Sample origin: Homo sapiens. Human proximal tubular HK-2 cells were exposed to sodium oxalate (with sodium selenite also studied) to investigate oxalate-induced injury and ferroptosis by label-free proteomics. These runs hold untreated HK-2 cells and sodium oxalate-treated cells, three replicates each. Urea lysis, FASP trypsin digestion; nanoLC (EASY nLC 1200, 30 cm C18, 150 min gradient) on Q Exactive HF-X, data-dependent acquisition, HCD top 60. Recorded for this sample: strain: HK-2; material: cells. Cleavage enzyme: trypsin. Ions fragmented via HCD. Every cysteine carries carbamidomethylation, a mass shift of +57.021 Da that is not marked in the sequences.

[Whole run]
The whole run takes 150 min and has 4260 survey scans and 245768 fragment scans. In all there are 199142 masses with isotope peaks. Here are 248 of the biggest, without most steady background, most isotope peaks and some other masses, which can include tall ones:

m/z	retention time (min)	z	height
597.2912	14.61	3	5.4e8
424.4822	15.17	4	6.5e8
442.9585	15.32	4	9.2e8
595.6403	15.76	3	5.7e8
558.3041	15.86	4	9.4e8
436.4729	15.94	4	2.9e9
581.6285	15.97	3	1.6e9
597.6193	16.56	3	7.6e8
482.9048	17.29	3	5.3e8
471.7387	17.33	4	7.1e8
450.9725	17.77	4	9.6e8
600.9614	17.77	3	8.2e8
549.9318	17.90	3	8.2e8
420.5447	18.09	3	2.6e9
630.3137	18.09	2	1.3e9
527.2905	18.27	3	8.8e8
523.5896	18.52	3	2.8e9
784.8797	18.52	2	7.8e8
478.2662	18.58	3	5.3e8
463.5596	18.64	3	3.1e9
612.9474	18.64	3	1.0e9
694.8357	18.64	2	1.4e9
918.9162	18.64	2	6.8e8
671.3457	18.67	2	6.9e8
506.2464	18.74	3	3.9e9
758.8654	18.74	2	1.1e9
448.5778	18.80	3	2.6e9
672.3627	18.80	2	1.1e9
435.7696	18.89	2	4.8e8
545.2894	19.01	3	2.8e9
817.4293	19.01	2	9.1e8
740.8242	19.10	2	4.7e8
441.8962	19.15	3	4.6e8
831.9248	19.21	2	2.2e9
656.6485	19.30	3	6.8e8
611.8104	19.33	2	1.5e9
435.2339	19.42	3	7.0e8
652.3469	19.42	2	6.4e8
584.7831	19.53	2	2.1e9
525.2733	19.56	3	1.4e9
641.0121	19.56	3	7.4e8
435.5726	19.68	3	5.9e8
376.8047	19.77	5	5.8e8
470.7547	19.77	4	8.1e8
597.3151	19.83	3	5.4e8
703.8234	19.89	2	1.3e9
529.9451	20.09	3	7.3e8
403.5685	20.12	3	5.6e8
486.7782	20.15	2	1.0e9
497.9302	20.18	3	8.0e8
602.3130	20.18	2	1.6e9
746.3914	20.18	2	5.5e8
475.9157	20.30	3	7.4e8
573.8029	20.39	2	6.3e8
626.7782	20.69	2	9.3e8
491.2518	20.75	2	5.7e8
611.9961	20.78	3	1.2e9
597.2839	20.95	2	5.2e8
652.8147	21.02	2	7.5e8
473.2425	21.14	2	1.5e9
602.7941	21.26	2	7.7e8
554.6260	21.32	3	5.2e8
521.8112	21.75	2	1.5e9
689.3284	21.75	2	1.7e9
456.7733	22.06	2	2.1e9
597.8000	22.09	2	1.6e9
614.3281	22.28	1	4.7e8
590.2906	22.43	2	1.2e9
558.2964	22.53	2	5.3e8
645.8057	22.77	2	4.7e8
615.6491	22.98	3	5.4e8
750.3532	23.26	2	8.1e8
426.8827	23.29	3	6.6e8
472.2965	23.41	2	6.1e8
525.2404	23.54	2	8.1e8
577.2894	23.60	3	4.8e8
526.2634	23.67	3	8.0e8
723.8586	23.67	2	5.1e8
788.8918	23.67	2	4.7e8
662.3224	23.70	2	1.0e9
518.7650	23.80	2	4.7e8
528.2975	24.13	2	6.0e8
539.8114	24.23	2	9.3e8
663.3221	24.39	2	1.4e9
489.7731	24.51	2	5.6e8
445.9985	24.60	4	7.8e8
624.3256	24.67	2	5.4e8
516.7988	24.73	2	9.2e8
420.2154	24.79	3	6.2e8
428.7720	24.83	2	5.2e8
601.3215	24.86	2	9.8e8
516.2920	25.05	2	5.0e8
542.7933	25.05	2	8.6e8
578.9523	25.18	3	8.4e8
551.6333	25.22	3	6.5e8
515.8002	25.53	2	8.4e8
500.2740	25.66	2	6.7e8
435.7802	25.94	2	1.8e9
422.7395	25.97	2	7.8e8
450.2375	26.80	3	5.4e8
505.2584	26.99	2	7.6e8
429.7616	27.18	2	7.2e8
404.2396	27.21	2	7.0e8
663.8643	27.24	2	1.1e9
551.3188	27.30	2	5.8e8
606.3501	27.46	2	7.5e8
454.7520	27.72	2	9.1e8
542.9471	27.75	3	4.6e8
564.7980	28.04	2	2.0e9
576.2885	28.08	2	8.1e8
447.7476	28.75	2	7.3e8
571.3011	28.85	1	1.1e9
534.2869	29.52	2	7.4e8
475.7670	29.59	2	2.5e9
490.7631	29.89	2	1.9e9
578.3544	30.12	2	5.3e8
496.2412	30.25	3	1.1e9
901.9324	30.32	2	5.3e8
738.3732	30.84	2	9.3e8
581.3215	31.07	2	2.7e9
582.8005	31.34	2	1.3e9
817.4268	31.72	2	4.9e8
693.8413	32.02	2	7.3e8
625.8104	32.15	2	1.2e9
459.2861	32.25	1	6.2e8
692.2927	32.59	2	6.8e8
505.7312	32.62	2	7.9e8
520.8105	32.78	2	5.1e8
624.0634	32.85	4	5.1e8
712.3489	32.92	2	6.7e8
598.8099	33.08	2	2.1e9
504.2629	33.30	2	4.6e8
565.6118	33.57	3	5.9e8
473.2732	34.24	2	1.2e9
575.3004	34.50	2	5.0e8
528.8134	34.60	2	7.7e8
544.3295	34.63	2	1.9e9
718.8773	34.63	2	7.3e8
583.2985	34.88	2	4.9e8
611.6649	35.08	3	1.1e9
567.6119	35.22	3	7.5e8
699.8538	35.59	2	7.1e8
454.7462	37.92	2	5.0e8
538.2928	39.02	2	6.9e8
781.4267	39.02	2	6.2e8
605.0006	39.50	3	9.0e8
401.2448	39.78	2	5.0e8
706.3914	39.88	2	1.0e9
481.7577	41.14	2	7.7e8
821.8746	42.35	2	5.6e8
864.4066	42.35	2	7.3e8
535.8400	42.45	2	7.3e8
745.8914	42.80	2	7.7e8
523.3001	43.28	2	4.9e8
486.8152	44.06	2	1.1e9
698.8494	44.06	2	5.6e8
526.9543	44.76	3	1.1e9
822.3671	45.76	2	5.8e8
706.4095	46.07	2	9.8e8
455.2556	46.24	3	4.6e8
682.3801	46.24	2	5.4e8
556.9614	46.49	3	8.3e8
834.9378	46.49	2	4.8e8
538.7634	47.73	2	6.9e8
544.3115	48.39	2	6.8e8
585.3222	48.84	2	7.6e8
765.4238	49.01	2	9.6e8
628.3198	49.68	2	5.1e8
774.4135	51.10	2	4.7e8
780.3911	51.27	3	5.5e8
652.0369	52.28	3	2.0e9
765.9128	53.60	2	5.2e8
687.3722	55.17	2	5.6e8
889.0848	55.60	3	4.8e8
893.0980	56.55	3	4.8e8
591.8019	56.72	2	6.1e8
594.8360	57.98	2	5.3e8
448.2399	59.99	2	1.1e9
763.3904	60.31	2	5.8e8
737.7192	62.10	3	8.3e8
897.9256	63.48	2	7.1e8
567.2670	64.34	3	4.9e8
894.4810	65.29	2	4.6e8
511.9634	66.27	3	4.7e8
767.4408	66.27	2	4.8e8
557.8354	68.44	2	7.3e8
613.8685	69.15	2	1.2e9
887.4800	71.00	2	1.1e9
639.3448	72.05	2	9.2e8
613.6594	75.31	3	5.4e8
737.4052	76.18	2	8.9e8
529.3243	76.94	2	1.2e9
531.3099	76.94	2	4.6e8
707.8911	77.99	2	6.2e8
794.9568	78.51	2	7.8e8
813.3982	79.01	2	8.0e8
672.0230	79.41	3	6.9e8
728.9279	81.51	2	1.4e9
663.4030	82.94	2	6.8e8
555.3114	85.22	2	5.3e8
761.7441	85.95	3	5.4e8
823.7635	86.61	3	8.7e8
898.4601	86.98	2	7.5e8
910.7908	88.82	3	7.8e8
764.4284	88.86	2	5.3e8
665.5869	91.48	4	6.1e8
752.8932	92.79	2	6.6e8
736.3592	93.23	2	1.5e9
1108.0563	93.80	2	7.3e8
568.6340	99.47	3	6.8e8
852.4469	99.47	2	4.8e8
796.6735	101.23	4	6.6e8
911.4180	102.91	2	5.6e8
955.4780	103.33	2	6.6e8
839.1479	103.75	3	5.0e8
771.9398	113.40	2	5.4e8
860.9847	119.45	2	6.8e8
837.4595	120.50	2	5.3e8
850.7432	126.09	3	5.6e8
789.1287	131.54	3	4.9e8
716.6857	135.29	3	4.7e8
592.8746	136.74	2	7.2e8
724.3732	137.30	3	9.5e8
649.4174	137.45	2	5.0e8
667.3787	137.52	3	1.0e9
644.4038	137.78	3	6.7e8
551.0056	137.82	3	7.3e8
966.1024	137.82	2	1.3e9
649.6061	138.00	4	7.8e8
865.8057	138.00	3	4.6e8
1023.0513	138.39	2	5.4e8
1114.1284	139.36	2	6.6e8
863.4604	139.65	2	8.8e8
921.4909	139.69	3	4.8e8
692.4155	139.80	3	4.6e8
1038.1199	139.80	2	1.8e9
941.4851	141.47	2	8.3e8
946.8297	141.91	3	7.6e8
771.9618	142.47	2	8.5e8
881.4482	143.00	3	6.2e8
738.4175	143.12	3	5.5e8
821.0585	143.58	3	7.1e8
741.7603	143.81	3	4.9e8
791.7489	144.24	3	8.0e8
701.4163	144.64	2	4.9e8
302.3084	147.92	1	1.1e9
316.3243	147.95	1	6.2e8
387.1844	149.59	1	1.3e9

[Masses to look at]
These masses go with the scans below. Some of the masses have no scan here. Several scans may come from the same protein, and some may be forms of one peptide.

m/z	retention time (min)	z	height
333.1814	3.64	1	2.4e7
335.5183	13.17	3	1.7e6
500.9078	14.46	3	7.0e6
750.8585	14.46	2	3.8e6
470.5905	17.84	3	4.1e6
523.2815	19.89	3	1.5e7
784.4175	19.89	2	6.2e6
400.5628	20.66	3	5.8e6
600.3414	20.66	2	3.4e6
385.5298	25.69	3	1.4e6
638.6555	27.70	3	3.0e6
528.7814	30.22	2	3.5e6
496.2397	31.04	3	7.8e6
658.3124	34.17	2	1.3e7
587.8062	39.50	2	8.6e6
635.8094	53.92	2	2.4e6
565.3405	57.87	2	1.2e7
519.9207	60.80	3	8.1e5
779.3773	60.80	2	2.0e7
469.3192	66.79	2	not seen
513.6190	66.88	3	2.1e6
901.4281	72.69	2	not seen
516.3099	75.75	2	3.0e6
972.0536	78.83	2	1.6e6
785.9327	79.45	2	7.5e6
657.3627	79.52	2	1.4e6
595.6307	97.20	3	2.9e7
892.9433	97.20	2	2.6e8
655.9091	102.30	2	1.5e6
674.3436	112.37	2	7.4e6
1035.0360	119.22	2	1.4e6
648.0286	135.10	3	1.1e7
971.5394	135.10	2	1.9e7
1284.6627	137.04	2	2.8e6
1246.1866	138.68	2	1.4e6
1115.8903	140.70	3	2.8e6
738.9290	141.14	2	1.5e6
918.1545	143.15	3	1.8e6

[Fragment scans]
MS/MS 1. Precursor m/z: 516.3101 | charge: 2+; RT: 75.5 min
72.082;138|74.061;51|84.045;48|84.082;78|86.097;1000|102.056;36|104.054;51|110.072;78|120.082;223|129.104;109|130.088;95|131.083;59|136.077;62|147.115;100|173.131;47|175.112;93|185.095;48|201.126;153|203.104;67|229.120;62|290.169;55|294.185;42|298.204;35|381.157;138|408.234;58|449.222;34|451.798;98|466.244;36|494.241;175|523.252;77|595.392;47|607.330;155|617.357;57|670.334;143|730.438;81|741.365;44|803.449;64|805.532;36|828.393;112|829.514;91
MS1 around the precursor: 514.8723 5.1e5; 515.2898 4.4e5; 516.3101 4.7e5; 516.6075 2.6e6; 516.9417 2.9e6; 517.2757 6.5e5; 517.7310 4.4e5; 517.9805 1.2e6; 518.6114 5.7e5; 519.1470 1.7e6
Best candidate: TTVLELLDK 0.99
Peaks accounted for: 72.082 is immonium V, 74.061 is a1, 84.045 is immonium E-H2O, 84.082 is immonium K-NH3, 86.097 is immonium L/I, 102.056 is immonium E, 129.104 is y1-H2O, 130.088 is y1-NH3, 147.115 is y1, 173.131 is TV-CO internal, 175.112 is a2, 185.095 is b2-H2O, 201.126 is TV internal, 203.104 is b2, 229.120 is LD internal, 617.357 is y5, 730.438 is y6, 829.514 is y7

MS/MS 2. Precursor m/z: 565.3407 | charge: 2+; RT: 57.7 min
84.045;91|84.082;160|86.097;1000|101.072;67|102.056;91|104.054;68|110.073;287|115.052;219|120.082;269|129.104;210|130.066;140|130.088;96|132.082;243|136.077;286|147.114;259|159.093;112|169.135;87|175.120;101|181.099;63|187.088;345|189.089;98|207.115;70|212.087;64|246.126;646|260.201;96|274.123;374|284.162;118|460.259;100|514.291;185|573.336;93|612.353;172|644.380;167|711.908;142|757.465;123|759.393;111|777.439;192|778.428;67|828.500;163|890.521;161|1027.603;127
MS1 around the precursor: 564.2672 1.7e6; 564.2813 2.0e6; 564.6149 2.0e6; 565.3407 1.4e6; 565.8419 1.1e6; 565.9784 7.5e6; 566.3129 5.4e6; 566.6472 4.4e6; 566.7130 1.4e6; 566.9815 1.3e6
Best candidate: STIALALGVER 0.99
Peaks accounted for: 84.045 is immonium E-H2O, 86.097 is immonium L/I, 102.056 is immonium E, 175.120 is y1, 189.089 is b2, 284.162 is b3-H2O, 460.259 is y4, 573.336 is y5, 644.380 is y6, 757.465 is y7, 828.500 is y8

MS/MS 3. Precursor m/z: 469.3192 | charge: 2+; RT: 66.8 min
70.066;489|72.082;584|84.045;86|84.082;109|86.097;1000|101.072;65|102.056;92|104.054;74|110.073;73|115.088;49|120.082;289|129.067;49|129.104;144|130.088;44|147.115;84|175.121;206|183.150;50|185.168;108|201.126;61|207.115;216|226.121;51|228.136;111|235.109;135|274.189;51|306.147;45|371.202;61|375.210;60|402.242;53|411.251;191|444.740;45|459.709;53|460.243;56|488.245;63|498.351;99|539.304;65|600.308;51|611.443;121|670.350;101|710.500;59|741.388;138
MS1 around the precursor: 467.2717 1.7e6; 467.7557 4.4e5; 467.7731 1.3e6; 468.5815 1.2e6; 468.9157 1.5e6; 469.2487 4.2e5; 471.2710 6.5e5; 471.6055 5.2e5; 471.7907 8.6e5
Best candidate: unassigned

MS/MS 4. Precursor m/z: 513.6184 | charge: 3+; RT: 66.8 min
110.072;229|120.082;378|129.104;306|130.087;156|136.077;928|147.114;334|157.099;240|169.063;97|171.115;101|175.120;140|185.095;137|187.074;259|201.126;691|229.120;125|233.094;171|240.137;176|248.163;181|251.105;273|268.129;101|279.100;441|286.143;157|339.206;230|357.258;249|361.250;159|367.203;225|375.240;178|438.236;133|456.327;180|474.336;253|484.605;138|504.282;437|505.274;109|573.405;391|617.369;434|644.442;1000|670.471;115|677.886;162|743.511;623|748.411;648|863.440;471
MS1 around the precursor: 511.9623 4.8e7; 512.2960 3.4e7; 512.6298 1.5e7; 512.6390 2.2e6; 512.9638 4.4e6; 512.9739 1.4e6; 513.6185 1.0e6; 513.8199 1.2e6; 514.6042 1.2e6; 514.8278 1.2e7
Best candidate: SPSDLEAHFVPLVK 0.45
Peaks accounted for: 110.072 is immonium H, 120.082 is immonium F, 129.104 is y1-H2O, 130.087 is y1-NH3, 147.114 is y1, 157.099 is a2, 185.095 is b2, 456.327 is y4, 484.605 is y13+++

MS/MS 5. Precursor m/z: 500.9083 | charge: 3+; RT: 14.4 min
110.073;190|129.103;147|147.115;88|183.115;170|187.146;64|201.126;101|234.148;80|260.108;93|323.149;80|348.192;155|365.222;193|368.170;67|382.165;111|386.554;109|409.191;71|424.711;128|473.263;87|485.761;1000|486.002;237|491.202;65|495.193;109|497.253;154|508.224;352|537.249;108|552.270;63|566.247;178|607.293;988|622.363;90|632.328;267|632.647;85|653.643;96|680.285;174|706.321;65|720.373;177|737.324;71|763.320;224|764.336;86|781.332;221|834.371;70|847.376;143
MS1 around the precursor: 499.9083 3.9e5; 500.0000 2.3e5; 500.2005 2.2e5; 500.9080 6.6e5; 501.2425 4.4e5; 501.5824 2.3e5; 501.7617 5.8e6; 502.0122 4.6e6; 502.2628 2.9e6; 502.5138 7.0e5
Best candidate: NAHGDANTIVCNSK 0.99
Peaks accounted for: 110.073 is immonium H, 129.103 is y1-H2O, 147.115 is y1, 234.148 is y2, 260.108 is VC internal, 323.149 is b3, 348.192 is y3, 382.165 is b8-H2O++, 491.202 is y4-NH3, 497.253 is b10++, 508.224 is y4, 552.270 is y10-H2O++, 607.293 is y5, 680.285 is b7, 720.373 is y6, 763.320 is b8-H2O, 781.332 is b8

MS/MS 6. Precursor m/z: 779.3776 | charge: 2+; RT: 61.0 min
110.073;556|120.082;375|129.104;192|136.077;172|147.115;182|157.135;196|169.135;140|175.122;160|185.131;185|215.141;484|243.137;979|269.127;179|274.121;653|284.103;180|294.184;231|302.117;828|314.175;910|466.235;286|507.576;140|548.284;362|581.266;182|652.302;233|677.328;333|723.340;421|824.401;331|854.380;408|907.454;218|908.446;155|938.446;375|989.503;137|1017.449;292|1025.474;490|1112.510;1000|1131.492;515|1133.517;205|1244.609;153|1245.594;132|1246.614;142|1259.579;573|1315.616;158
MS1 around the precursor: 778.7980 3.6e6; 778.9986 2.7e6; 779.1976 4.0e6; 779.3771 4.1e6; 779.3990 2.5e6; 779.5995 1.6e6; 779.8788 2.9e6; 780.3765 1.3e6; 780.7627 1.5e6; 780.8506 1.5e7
Best candidate: LEAINYMAADGDFK 0.99
Peaks accounted for: 120.082 is immonium F, 129.104 is y1-H2O, 136.077 is immonium Y, 147.115 is y1, 157.135 is AI-CO internal, 185.131 is AI internal, 215.141 is a2, 243.137 is b2, 294.184 is y2, 314.175 is b3, 466.235 is y4, 581.266 is y5, 652.302 is y6, 723.340 is y7, 854.380 is y8, 1017.449 is y9, 1131.492 is y10, 1315.616 is y12

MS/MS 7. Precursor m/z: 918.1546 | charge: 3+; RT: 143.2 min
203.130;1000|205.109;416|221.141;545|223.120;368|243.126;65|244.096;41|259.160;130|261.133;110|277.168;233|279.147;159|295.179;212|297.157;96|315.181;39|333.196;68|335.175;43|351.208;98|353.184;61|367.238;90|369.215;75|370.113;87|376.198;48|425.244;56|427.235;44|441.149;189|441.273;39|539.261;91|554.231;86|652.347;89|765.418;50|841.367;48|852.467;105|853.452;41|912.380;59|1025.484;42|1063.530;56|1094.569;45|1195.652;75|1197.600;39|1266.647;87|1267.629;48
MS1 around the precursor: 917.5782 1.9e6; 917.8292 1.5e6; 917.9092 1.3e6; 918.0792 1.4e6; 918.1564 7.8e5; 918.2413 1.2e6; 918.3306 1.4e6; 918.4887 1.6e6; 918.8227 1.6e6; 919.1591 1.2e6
Best candidate: YSAAIALLEPAGSEIADDLSILYSNR 0.60
Peaks accounted for: 261.133 is y4-H2O++, 376.198 is y3, 539.261 is y4, 652.347 is y5, 852.467 is y7, 1266.647 is y11

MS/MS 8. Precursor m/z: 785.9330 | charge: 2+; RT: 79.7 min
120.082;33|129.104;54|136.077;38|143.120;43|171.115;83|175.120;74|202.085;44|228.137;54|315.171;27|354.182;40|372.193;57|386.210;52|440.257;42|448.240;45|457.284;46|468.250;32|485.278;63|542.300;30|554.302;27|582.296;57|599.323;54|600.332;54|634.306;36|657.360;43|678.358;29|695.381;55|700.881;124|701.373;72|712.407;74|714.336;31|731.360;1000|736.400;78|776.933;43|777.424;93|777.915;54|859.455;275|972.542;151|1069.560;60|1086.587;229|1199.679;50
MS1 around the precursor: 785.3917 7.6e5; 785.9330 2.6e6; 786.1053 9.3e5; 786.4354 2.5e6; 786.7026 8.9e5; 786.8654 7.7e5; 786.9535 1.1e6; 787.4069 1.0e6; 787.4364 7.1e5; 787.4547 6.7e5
Best candidate: VASNLNLKPGECLR 0.99
Peaks accounted for: 143.120 is a2, 171.115 is b2, 175.120 is y1, 202.085 is SN internal, 228.137 is NL internal, 315.171 is SNL internal, 354.182 is b4-H2O, 372.193 is b4, 386.210 is ASNL internal, 448.240 is y3, 457.284 is a5, 468.250 is b5-NH3, 485.278 is b5, 582.296 is b6-NH3, 599.323 is b6, 634.306 is y5, 657.360 is y11++, 695.381 is b7-NH3, 700.881 is y12++, 712.407 is b7, 714.336 is y6-NH3, 731.360 is y6, 736.400 is y13++, 776.933 is precursor-H2O++, 777.424 is precursor-NH3++, 859.455 is y7, 972.542 is y8, 1069.560 is y9-NH3, 1086.587 is y9, 1199.679 is y10

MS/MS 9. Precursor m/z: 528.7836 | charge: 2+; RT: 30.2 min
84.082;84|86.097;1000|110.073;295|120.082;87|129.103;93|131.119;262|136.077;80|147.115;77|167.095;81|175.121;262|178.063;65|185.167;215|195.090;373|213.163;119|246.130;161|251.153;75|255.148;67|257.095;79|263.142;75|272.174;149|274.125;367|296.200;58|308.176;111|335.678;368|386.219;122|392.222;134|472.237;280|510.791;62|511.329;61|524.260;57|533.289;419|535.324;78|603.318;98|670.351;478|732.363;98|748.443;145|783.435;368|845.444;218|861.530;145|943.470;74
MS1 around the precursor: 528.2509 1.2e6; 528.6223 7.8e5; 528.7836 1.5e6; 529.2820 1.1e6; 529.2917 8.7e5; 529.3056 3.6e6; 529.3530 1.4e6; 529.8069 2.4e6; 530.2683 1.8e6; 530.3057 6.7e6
Best candidate: LCLHFNPR 0.99
Peaks accounted for: 86.097 is immonium L/I, 110.073 is immonium H, 120.082 is immonium F, 175.121 is y1, 246.130 is a2, 251.153 is LH internal, 255.148 is y2-NH3, 272.174 is y2, 274.125 is b2, 335.678 is y5++, 386.219 is y3, 392.222 is y6++, 472.237 is y7++, 533.289 is y4, 670.351 is y5, 783.435 is y6, 943.470 is y7

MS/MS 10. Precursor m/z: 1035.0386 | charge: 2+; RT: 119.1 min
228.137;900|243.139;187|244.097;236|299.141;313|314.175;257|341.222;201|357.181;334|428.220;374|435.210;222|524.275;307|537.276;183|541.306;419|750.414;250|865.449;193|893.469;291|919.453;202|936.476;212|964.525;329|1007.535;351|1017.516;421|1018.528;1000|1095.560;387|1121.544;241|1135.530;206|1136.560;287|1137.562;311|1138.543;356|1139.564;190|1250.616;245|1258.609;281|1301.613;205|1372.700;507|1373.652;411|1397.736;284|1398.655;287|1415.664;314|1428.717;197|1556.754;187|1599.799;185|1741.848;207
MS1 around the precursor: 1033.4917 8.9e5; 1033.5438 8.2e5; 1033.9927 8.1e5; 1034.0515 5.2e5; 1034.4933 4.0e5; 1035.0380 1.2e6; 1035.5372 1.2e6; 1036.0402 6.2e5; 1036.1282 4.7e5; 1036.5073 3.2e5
Best candidate: LNLEAINYMAADGDFK(carb)IK 0.55; else LNLEAINYMAADGDFKIK(carb) 0.30
Positional isomers that this scan does not fully resolve.
Peaks accounted for (first sequence): 228.137 is b2, 244.097 is ADG internal, 314.175 is LEA internal, 341.222 is b3, 357.181 is NLE internal, 428.220 is NLEA internal, 524.275 is b5-NH3, 541.306 is b5, 750.414 is y6, 865.449 is y7, 919.453 is y8-NH3, 936.476 is y8, 1007.535 is y9, 1121.544 is y10-NH3, 1138.543 is y10, 1301.613 is y11, 1398.655 is y12-NH3, 1415.664 is y12, 1599.799 is y14

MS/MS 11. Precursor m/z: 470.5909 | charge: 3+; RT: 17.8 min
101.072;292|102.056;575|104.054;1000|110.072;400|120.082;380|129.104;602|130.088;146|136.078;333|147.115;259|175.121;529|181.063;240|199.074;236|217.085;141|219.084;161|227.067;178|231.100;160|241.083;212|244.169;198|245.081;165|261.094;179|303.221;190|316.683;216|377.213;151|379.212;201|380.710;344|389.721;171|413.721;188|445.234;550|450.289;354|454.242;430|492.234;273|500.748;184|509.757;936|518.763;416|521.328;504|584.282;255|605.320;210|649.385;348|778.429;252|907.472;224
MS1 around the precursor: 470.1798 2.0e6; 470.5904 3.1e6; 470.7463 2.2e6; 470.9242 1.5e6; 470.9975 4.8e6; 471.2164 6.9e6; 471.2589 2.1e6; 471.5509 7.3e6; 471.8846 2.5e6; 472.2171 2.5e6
Best candidate: IQHIQNAIDTEK 0.75
Peaks accounted for: 101.072 is immonium Q, 102.056 is immonium E, 110.072 is immonium H, 129.104 is y1-H2O, 130.088 is y1-NH3, 147.115 is y1, 379.212 is b3, 492.234 is y4, 605.320 is y5

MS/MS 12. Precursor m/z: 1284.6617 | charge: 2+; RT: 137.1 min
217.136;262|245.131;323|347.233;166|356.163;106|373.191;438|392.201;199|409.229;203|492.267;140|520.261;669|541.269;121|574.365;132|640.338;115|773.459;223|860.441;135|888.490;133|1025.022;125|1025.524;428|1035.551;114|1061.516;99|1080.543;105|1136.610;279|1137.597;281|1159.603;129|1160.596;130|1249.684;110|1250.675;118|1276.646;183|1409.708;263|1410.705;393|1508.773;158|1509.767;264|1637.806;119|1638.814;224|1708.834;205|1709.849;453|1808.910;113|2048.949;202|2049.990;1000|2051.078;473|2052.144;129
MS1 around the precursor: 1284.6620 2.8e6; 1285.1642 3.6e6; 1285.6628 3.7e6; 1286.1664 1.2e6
Best candidate: FPFQPGSVAEVCITFDQANLTVK 0.99
Peaks accounted for: 217.136 is a2, 245.131 is b2, 347.233 is y3, 373.191 is PFQ internal, 392.201 is b3, 492.267 is a4, 520.261 is b4, 541.269 is PGSVAE internal, 574.365 is y5, 773.459 is y7, 860.441 is b8, 888.490 is y8, 1025.022 is y19++, 1035.551 is y9, 1080.543 is y20-NH3++, 1136.610 is y10, 1159.603 is b11, 1249.684 is y11, 1409.708 is y12, 1410.705 is y12 isotope, 1508.773 is y13, 1509.767 is y13 isotope, 1637.806 is y14, 1638.814 is y14 isotope

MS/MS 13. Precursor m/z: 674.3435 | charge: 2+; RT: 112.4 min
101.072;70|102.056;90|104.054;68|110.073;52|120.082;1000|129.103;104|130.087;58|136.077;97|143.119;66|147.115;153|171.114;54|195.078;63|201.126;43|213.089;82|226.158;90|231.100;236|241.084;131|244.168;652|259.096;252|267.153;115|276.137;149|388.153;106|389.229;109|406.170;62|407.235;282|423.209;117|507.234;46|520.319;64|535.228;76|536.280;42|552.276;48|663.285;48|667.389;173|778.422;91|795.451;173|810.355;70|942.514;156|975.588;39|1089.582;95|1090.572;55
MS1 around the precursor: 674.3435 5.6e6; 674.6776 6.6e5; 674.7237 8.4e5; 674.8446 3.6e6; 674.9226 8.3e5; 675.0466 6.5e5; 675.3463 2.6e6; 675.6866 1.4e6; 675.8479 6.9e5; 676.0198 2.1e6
Best candidate: EEFFQFLYPK 0.99
Peaks accounted for: 101.072 is immonium Q, 102.056 is a1, 120.082 is immonium F, 129.103 is y1-H2O, 130.087 is y1-NH3, 136.077 is immonium Y, 147.115 is y1, 226.158 is y2-H2O, 231.100 is a2, 241.084 is b2-H2O, 244.168 is y2, 259.096 is b2, 276.137 is FQ internal, 388.153 is b3-H2O, 406.170 is b3, 407.235 is y3, 423.209 is FFQ internal, 520.319 is y4, 535.228 is b4-H2O, 663.285 is b5-H2O, 667.389 is y5, 778.422 is y6-NH3, 795.451 is y6, 810.355 is b6-H2O, 942.514 is y7, 1089.582 is y8

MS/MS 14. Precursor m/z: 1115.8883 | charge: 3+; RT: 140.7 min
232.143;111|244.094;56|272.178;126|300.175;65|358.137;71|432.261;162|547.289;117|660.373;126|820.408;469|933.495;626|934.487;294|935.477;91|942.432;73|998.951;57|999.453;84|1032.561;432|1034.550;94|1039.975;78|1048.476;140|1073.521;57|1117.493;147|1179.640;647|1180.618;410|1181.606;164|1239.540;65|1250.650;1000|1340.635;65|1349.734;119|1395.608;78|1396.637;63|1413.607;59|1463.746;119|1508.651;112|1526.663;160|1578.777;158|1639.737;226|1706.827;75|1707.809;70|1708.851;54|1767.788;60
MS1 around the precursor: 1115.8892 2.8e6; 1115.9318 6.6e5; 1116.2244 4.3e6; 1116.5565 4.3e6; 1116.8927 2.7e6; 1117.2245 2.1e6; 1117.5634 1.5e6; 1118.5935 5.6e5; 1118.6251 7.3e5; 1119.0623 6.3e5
Best candidate: WLEDNLDHTDSSLLQDNVAFVLCLDTVGR 0.99
Peaks accounted for: 232.143 is y2, 244.094 is QD internal, 272.178 is a2, 300.175 is b2, 358.137 is QDN internal, 432.261 is y4, 547.289 is y5, 660.373 is y6, 820.408 is y7, 933.495 is y8, 998.951 is b17++, 999.453 is b17++ isotope, 1032.561 is y9, 1039.975 is b18-NH3++, 1048.476 is b18++, 1179.640 is y10, 1239.540 is b10, 1250.650 is y11, 1349.734 is y12, 1395.608 is b12-H2O, 1413.607 is b12, 1463.746 is y13, 1508.651 is b13-H2O, 1526.663 is b13, 1578.777 is y14, 1639.737 is b14, 1706.827 is y15, 1767.788 is b15

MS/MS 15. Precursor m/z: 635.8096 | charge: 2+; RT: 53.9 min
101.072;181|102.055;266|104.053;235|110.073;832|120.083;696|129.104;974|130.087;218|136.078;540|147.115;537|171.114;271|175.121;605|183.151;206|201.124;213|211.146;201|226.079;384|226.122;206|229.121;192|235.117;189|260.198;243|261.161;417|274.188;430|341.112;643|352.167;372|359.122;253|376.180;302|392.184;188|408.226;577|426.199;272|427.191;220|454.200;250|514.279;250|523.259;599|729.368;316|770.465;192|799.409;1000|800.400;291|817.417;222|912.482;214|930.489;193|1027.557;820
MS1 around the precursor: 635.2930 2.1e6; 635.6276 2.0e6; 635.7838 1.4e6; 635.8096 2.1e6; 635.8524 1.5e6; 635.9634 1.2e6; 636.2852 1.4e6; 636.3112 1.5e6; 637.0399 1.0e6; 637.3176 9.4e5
Best candidate: ENDLYIDFGGK 0.99
Peaks accounted for: 102.055 is a1, 120.083 is immonium F, 129.104 is y1-H2O, 130.087 is y1-NH3, 136.078 is immonium Y, 147.115 is y1, 201.124 is DL-CO internal, 226.079 is b2-H2O, 229.121 is DL internal, 261.161 is y3, 341.112 is b3-H2O, 359.122 is b3, 392.184 is DLY internal, 408.226 is y4, 454.200 is b4-H2O, 523.259 is y5, 799.409 is y7, 912.482 is y8

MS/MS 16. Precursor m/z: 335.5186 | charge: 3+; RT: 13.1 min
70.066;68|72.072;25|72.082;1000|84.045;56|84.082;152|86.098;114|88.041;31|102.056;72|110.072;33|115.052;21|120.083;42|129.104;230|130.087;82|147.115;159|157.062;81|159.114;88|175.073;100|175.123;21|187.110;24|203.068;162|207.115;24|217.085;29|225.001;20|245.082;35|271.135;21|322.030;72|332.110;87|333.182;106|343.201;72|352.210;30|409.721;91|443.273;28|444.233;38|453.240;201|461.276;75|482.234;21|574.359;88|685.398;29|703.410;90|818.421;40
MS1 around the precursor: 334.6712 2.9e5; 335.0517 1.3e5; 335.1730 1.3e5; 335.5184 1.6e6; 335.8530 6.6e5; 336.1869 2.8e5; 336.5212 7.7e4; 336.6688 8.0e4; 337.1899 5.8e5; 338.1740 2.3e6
Best candidate: VSLMCPLGK 0.60
Peaks accounted for: 70.066 is immonium P, 72.082 is immonium V, 84.082 is immonium K-NH3, 86.098 is immonium L/I, 129.104 is y1-H2O, 130.087 is y1-NH3, 147.115 is y1, 159.114 is y3++, 187.110 is b2, 409.721 is y7++, 444.233 is y8-H2O++, 453.240 is y8++

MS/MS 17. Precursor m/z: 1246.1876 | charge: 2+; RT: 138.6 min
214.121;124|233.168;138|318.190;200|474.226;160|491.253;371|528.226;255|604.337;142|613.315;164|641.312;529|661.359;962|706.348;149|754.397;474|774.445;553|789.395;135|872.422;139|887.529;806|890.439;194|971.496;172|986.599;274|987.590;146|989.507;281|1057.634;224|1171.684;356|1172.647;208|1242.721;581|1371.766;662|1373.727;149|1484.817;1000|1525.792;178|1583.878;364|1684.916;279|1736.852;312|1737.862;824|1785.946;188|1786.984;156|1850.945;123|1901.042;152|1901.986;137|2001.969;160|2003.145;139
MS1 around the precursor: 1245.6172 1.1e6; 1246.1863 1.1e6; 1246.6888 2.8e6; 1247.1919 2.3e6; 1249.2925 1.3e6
Best candidate: FLGATTDTTVLEANAVLLGIQESK 0.99
Peaks accounted for: 233.168 is a2, 474.226 is y4-NH3, 491.253 is y4, 604.337 is y5, 661.359 is y6, 706.348 is b7, 774.445 is y7, 887.529 is y8, 890.439 is b9-H2O, 986.599 is y9, 989.507 is b10-H2O, 1057.634 is y10, 1171.684 is y11, 1172.647 is y23++, 1242.721 is y12, 1371.766 is y13, 1901.042 is y18

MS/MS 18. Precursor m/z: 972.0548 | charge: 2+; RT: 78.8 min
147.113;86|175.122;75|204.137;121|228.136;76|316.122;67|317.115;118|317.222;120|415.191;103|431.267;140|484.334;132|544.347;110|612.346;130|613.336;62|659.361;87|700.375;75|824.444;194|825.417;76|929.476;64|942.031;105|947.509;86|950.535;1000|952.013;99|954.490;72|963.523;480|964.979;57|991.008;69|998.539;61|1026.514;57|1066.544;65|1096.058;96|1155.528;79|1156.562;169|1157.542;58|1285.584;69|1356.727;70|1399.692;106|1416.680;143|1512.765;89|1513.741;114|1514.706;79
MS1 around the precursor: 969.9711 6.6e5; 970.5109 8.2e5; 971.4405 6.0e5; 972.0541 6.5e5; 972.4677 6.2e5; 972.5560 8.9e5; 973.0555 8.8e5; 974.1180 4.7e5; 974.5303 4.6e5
Best candidate: VRGEVAPDAK(carb)SFVLNLGK 0.30
Peaks accounted for: 147.113 is y1, 204.137 is y2, 317.222 is y3, 431.267 is y4, 544.347 is y5, 612.346 is b6, 700.375 is b13++, 824.444 is b8, 963.523 is precursor-NH3++, 1066.544 is b10

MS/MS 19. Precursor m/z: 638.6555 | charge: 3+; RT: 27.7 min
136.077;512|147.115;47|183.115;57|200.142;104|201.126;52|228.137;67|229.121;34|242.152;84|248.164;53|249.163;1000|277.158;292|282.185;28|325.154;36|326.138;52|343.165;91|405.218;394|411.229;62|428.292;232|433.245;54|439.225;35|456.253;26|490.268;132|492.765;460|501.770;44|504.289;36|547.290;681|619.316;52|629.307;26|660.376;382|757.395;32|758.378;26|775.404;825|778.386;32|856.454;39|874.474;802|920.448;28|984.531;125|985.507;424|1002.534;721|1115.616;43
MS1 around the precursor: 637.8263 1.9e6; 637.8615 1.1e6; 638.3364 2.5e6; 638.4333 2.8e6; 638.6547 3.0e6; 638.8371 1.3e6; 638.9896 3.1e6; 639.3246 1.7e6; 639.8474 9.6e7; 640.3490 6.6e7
Best candidate: unidentified

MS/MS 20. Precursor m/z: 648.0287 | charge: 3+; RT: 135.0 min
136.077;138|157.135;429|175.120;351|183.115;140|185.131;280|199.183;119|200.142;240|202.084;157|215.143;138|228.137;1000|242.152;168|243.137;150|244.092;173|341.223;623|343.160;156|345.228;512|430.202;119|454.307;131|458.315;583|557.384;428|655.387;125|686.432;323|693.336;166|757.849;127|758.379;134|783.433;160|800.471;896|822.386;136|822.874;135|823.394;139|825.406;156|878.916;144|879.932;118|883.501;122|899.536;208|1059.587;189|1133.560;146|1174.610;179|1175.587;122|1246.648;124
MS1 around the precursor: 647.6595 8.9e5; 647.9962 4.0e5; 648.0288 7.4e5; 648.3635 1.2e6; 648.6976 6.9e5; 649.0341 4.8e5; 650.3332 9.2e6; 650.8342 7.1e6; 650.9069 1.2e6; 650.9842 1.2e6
Best candidate: LNIISNLDCVNEVIGIR 0.99
Peaks accounted for: 175.120 is y1, 200.142 is a2, 202.084 is SN internal, 228.137 is b2, 341.223 is b3, 345.228 is y3, 430.202 is SNLD internal, 454.307 is b4, 458.315 is y4, 557.384 is y5, 655.387 is b6, 686.432 is y6, 800.471 is y7, 883.501 is b8, 899.536 is y8, 1059.587 is y9, 1174.610 is y10

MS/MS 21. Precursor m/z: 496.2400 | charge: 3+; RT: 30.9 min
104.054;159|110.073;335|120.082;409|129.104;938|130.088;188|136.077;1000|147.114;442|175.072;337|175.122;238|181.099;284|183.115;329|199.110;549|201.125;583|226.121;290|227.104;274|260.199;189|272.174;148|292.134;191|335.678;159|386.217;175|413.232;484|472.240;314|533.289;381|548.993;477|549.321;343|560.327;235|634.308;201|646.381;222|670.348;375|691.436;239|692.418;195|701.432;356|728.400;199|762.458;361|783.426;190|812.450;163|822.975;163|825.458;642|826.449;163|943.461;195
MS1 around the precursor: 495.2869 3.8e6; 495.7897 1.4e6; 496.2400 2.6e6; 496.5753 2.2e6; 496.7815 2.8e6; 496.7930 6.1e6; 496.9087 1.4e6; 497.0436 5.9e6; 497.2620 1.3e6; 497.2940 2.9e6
Against scan 9, this peptide measures about 430.15 Da heavier. Shared peaks include scan 9's y2, y3, y4, y5, y5++, y6, y7 and y7++.
Best candidate: DSNNLCLHFNPR 0.99
Peaks accounted for: 110.073 is immonium H, 120.082 is immonium F, 175.072 is a2, 175.122 is y1, 272.174 is y2, 335.678 is y5++, 386.217 is y3, 472.240 is y7++, 533.289 is y4, 634.308 is y10-NH3++, 670.348 is y5, 783.426 is y6, 943.461 is y7

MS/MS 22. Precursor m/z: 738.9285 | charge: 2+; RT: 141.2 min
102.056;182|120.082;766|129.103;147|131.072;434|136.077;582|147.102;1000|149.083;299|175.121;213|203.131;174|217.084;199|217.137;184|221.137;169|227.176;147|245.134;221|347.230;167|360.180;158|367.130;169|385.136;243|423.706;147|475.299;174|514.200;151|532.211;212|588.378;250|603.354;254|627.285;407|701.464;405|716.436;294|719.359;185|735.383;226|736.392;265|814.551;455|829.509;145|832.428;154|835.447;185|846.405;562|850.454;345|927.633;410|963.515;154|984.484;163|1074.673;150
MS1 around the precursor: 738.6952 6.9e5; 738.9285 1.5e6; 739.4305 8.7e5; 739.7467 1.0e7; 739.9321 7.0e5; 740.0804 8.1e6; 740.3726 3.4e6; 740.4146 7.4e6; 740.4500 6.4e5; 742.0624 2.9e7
Best candidate: EGDTFLLLIQSLK 0.99
Peaks accounted for: 102.056 is a1, 120.082 is immonium F, 129.103 is y1-H2O, 347.230 is y3, 385.136 is b4-H2O, 475.299 is y4, 532.211 is b5-H2O, 588.378 is y5, 701.464 is y6, 814.551 is y7, 927.633 is y8

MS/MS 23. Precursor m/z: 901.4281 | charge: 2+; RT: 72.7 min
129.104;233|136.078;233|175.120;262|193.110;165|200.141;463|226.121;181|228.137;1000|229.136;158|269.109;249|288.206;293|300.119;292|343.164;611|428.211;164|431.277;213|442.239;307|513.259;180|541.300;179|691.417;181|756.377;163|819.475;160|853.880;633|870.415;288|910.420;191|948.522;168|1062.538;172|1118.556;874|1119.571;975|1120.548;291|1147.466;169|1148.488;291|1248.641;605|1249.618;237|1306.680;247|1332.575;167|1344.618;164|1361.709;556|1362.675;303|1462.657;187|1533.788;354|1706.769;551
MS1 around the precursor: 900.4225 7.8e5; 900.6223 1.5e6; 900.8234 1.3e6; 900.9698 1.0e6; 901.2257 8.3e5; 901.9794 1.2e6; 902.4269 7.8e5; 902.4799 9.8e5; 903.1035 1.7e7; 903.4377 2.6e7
Best candidate: unidentified

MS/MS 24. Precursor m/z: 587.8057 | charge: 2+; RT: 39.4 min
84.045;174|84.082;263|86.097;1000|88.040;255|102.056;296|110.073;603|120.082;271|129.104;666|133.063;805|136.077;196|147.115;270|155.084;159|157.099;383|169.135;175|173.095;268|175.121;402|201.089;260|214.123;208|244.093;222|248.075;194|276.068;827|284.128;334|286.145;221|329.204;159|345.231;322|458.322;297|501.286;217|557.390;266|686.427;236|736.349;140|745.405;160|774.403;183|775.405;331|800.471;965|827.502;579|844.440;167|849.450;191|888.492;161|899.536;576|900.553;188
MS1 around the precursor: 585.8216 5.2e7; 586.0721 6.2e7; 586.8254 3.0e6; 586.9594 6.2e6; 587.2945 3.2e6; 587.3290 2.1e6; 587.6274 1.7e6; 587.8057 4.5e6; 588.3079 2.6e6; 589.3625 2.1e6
Against scan 20, this peptide measures about 767.47 Da lighter. Shared peaks include scan 20's y1, y3, y5, y6, y7 and y8.
Best candidate: DCVNEVIGIR 0.99
Peaks accounted for: 84.045 is immonium E-H2O, 86.097 is immonium L/I, 88.040 is a1, 102.056 is immonium E, 175.121 is y1, 248.075 is a2, 276.068 is b2, 345.231 is y3, 557.390 is y5, 686.427 is y6, 800.471 is y7, 899.536 is y8

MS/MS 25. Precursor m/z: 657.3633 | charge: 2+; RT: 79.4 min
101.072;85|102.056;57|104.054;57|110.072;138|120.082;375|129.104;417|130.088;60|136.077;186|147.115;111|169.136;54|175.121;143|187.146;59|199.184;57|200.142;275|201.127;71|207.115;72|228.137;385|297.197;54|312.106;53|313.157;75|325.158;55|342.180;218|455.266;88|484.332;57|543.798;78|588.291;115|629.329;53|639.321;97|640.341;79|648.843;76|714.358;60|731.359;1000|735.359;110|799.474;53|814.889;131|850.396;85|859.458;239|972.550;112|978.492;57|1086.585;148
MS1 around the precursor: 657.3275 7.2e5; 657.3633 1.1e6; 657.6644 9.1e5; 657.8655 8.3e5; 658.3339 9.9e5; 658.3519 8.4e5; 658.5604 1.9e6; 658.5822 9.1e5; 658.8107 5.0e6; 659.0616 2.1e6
Compared with scan 8, the neutral mass is about 257.14 Da lighter. Recurring here: that scan's y1, y6, y7, y8 and y9. Moved by the same mass: scan 8's b5 to 228.137 (b2 here), b6 to 342.180 (b3 here), b7 to 455.266 (b4 here).
Best candidate: NLNLKPGECLR 0.99
Peaks accounted for: 102.056 is immonium E, 175.121 is y1, 200.142 is a2, 228.137 is b2, 325.158 is b3-NH3, 342.180 is b3, 455.266 is b4, 543.798 is y9++, 648.843 is precursor-NH3++, 731.359 is y6, 859.458 is y7, 972.550 is y8, 1086.585 is y9

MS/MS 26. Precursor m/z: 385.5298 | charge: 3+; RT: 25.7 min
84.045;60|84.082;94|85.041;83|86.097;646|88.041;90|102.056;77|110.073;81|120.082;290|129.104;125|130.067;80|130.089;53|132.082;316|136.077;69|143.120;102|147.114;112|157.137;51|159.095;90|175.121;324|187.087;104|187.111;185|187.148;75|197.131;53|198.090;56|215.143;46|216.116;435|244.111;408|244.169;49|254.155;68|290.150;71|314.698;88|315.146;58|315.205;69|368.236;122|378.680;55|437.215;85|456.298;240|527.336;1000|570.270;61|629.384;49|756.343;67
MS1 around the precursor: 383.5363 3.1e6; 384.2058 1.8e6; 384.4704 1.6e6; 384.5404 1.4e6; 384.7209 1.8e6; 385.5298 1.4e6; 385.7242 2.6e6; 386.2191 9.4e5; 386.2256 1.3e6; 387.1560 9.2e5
Best candidate: DVLAWEHER 0.35
Peaks accounted for: 84.045 is immonium E-H2O, 86.097 is immonium L/I, 88.041 is a1, 102.056 is immonium E, 110.073 is immonium H, 175.121 is y1, 187.111 is a2, 378.680 is y5++, 570.270 is y4, 756.343 is y5

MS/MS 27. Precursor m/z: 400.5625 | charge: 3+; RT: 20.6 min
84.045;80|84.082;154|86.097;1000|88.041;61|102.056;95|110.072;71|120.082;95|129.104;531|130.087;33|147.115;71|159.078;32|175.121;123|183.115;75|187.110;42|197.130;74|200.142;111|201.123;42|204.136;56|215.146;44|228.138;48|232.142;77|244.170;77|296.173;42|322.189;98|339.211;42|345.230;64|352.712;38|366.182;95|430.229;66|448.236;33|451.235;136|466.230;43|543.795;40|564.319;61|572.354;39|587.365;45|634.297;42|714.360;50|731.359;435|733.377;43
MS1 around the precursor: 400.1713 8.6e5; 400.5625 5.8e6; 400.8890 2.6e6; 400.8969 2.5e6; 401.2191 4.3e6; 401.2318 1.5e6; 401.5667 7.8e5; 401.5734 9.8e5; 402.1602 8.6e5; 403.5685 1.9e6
Compared with scan 25, the neutral mass is about 114.05 Da lighter. Recurring here: scan 25's y1, y6 and y9++. Moved by the same mass: scan 25's b3 to 228.138 (b2 here).
Best candidate: LNLKPGECLR 0.99
Peaks accounted for: 84.045 is immonium E-H2O, 84.082 is immonium K-NH3, 86.097 is immonium L/I, 102.056 is immonium E, 175.121 is y1, 200.142 is a2, 228.138 is b2, 366.182 is y6++, 430.229 is y7++, 448.236 is y3, 543.795 is y9++, 634.297 is y5, 731.359 is y6

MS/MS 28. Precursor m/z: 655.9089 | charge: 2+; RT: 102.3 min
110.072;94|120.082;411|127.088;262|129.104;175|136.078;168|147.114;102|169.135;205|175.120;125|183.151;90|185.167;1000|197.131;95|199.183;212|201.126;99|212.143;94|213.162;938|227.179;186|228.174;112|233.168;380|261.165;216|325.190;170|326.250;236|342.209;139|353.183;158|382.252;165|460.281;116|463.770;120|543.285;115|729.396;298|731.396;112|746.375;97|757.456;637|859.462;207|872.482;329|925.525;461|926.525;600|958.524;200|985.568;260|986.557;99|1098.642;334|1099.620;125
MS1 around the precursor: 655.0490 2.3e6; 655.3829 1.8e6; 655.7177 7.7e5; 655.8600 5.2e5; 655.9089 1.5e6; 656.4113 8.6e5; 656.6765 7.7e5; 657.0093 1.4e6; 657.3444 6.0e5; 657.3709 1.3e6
Best candidate: VILLDPSIIEAK 0.99
Peaks accounted for: 129.104 is y1-H2O, 147.114 is y1, 185.167 is a2, 199.183 is IL-CO internal, 201.126 is y2-NH3, 213.162 is b2, 227.179 is IL internal, 326.250 is b3, 342.209 is LLD internal, 460.281 is y4, 757.456 is y7, 872.482 is y8, 985.568 is y9

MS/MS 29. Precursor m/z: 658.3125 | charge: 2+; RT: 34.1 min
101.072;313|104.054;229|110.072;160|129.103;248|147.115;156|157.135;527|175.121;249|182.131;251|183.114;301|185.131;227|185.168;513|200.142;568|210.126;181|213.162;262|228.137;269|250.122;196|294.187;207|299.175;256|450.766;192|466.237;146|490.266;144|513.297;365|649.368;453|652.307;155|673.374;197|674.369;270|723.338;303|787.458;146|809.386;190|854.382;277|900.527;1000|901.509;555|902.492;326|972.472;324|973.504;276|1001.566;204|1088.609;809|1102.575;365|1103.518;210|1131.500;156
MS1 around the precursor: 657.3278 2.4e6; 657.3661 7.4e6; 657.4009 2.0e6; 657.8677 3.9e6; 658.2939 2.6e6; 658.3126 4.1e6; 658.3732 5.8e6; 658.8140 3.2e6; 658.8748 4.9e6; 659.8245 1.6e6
Relative to scan 6, the neutral mass is about 242.13 Da lighter. Recurring here: scan 6's y1, y2, y4, y6, y7, y8 and y10.
Best candidate: AINYMAADGDFK 0.99
Peaks accounted for: 104.054 is immonium M, 129.103 is y1-H2O, 147.115 is y1, 157.135 is a2, 185.131 is b2, 294.187 is y2, 299.175 is b3, 466.237 is y4, 652.307 is y6, 723.338 is y7, 854.382 is y8, 1131.500 is y10

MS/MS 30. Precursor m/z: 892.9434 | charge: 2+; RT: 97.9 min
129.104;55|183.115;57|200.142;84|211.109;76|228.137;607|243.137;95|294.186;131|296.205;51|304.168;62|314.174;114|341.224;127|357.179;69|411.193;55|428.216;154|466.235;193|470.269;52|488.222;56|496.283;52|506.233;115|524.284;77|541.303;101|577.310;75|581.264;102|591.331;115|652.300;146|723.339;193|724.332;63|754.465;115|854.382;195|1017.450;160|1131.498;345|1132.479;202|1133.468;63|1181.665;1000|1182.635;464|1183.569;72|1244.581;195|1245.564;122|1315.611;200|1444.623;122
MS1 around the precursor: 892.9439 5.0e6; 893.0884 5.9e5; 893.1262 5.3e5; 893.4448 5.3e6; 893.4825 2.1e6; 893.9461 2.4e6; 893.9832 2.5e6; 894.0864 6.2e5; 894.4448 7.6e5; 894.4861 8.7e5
Relative to scan 6, the neutral mass is about 227.13 Da heavier. The peaks in common include scan 6's y4, y5, y6, y7, y8, y9, y10 and y12. Shifted by that mass: that scan's b2 to 470.269 (b4 here), b3 to 541.303 (b5 here).
Best candidate: LNLEAINYMAADGDFK 0.99
Peaks accounted for: 129.104 is y1-H2O, 200.142 is a2, 211.109 is b2-NH3, 228.137 is b2, 243.137 is LE internal, 294.186 is y2, 314.174 is LEA internal, 341.224 is b3, 357.179 is NLE internal, 428.216 is NLEA internal, 466.235 is y4, 470.269 is b4, 524.284 is b5-NH3, 541.303 is b5, 581.264 is y5, 652.300 is y6, 723.339 is y7, 854.382 is y8, 1017.450 is y9, 1131.498 is y10, 1244.581 is y11, 1315.611 is y12

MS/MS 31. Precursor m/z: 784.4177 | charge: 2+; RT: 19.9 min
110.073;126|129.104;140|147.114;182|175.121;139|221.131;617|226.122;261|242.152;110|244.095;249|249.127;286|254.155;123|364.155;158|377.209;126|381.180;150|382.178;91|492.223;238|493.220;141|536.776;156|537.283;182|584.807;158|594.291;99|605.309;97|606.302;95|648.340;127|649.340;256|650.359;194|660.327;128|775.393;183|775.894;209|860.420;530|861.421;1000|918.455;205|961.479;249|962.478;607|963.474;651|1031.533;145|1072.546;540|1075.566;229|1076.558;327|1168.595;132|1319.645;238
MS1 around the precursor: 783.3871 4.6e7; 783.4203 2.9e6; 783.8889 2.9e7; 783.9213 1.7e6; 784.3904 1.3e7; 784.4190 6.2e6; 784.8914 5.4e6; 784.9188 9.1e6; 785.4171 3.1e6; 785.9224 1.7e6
Best candidate: ASIQHIQNAIDTEK 0.99
Peaks accounted for: 110.073 is immonium H, 129.104 is y1-H2O, 147.114 is y1, 377.209 is y3, 492.223 is y4, 537.283 is b5, 584.807 is y10++, 605.309 is y5, 650.359 is b6, 775.393 is precursor-H2O++, 775.894 is precursor-NH3++, 918.455 is y8, 1031.533 is y9, 1168.595 is y10

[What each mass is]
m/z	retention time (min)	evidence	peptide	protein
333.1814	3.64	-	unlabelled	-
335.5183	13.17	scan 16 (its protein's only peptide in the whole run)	VSLMCPLGK (uncertain)	PIAS2 (or a close relative), if the peptide is right (rests on one peptide)
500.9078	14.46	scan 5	NAHGDANTIVCNSK	LGALS1
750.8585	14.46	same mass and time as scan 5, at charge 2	NAHGDANTIVCNSK	LGALS1
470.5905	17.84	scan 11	IQHIQNAIDTEK (uncertain)	ATP5PB, if the peptide is right
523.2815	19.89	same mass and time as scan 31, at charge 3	ASIQHIQNAIDTEK	ATP5PB
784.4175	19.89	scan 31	ASIQHIQNAIDTEK	ATP5PB
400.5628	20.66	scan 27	LNLKPGECLR	LGALS1
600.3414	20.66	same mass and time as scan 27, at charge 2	LNLKPGECLR	LGALS1
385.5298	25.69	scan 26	DVLAWEHER (only a guess)	NCLN, if the peptide is right
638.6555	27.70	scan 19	unlabelled	-
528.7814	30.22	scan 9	LCLHFNPR	LGALS1
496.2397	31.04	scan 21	DSNNLCLHFNPR	LGALS1
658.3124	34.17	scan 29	AINYMAADGDFK	LGALS1
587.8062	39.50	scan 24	DCVNEVIGIR	PPP2R1A (or a close relative)
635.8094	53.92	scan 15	ENDLYIDFGGK	MRPS28
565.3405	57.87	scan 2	STIALALGVER	PPP2R1A (or a close relative)
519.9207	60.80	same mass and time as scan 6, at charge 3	LEAINYMAADGDFK	LGALS1
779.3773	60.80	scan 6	LEAINYMAADGDFK	LGALS1
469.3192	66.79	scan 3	unlabelled	-
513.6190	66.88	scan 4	SPSDLEAHFVPLVK (only a guess)	PPP2R1A, if the peptide is right
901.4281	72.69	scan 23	unlabelled	-
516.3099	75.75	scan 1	TTVLELLDK	YWHAQ
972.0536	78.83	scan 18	VRGEVAPDAK(carb)SFVLNLGK (only a guess)	LGALS1, if the peptide is right
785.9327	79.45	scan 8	VASNLNLKPGECLR	LGALS1
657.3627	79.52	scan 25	NLNLKPGECLR	LGALS1
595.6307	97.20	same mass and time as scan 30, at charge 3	LNLEAINYMAADGDFK	LGALS1
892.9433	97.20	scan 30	LNLEAINYMAADGDFK	LGALS1
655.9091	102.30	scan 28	VILLDPSIIEAK	SPAG1
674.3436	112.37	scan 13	EEFFQFLYPK	ATP5PB
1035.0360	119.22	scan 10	LNLEAINYMAADGDFK(carb)IK (site uncertain)	LGALS1
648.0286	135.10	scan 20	LNIISNLDCVNEVIGIR	PPP2R1A (or a close relative)
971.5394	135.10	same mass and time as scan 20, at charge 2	LNIISNLDCVNEVIGIR	PPP2R1A (or a close relative)
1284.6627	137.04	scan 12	FPFQPGSVAEVCITFDQANLTVK	LGALS1
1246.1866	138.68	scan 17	FLGATTDTTVLEANAVLLGIQESK	MRPS28
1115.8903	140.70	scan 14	WLEDNLDHTDSSLLQDNVAFVLCLDTVGR	NCLN
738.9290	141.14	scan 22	EGDTFLLLIQSLK	SPAG1
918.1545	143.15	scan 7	YSAAIALLEPAGSEIADDLSILYSNR (uncertain)	SPAG1, if the peptide is right

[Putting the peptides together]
- Scans 2, 20 and 24: 3 peptides of Serine/threonine-protein phosphatase 2A 65 kDa regulatory subunit A alpha isoform (PPP2R1A, P30153). These scans cover residues 36-46 and 382-398 of its 589 residues. Each could also come from a close relative. Scan 4 may belong here too.
- Scans 5, 6, 8, 9, 10, 12, 21, 25, 27, 29 and 30: 11 peptides of Galectin-1 (LGALS1, P09382). These scans cover residues 6-19, 38-49, 51-64, 78-100 and 113-130 of its 135 residues. Scan 18 may belong here too.
- Scans 13 and 31: 2 peptides of ATP synthase peripheral stalk subunit b, mitochondrial (ATP5PB, P24539). These scans cover residues 61-70 and 141-154 of its 256 residues. Scan 11 may belong here too.
- Scans 15 and 17: 2 peptides of Small ribosomal subunit protein bS1m (MRPS28, Q9Y2Q9). These scans cover residues 109-119 and 153-176 of its 187 residues.
- Scans 22 and 28: 2 peptides of Sperm-associated antigen 1 (SPAG1, Q07617). These scans cover residues 717-728 and 846-858 of its 926 residues. Scan 7 may belong here too.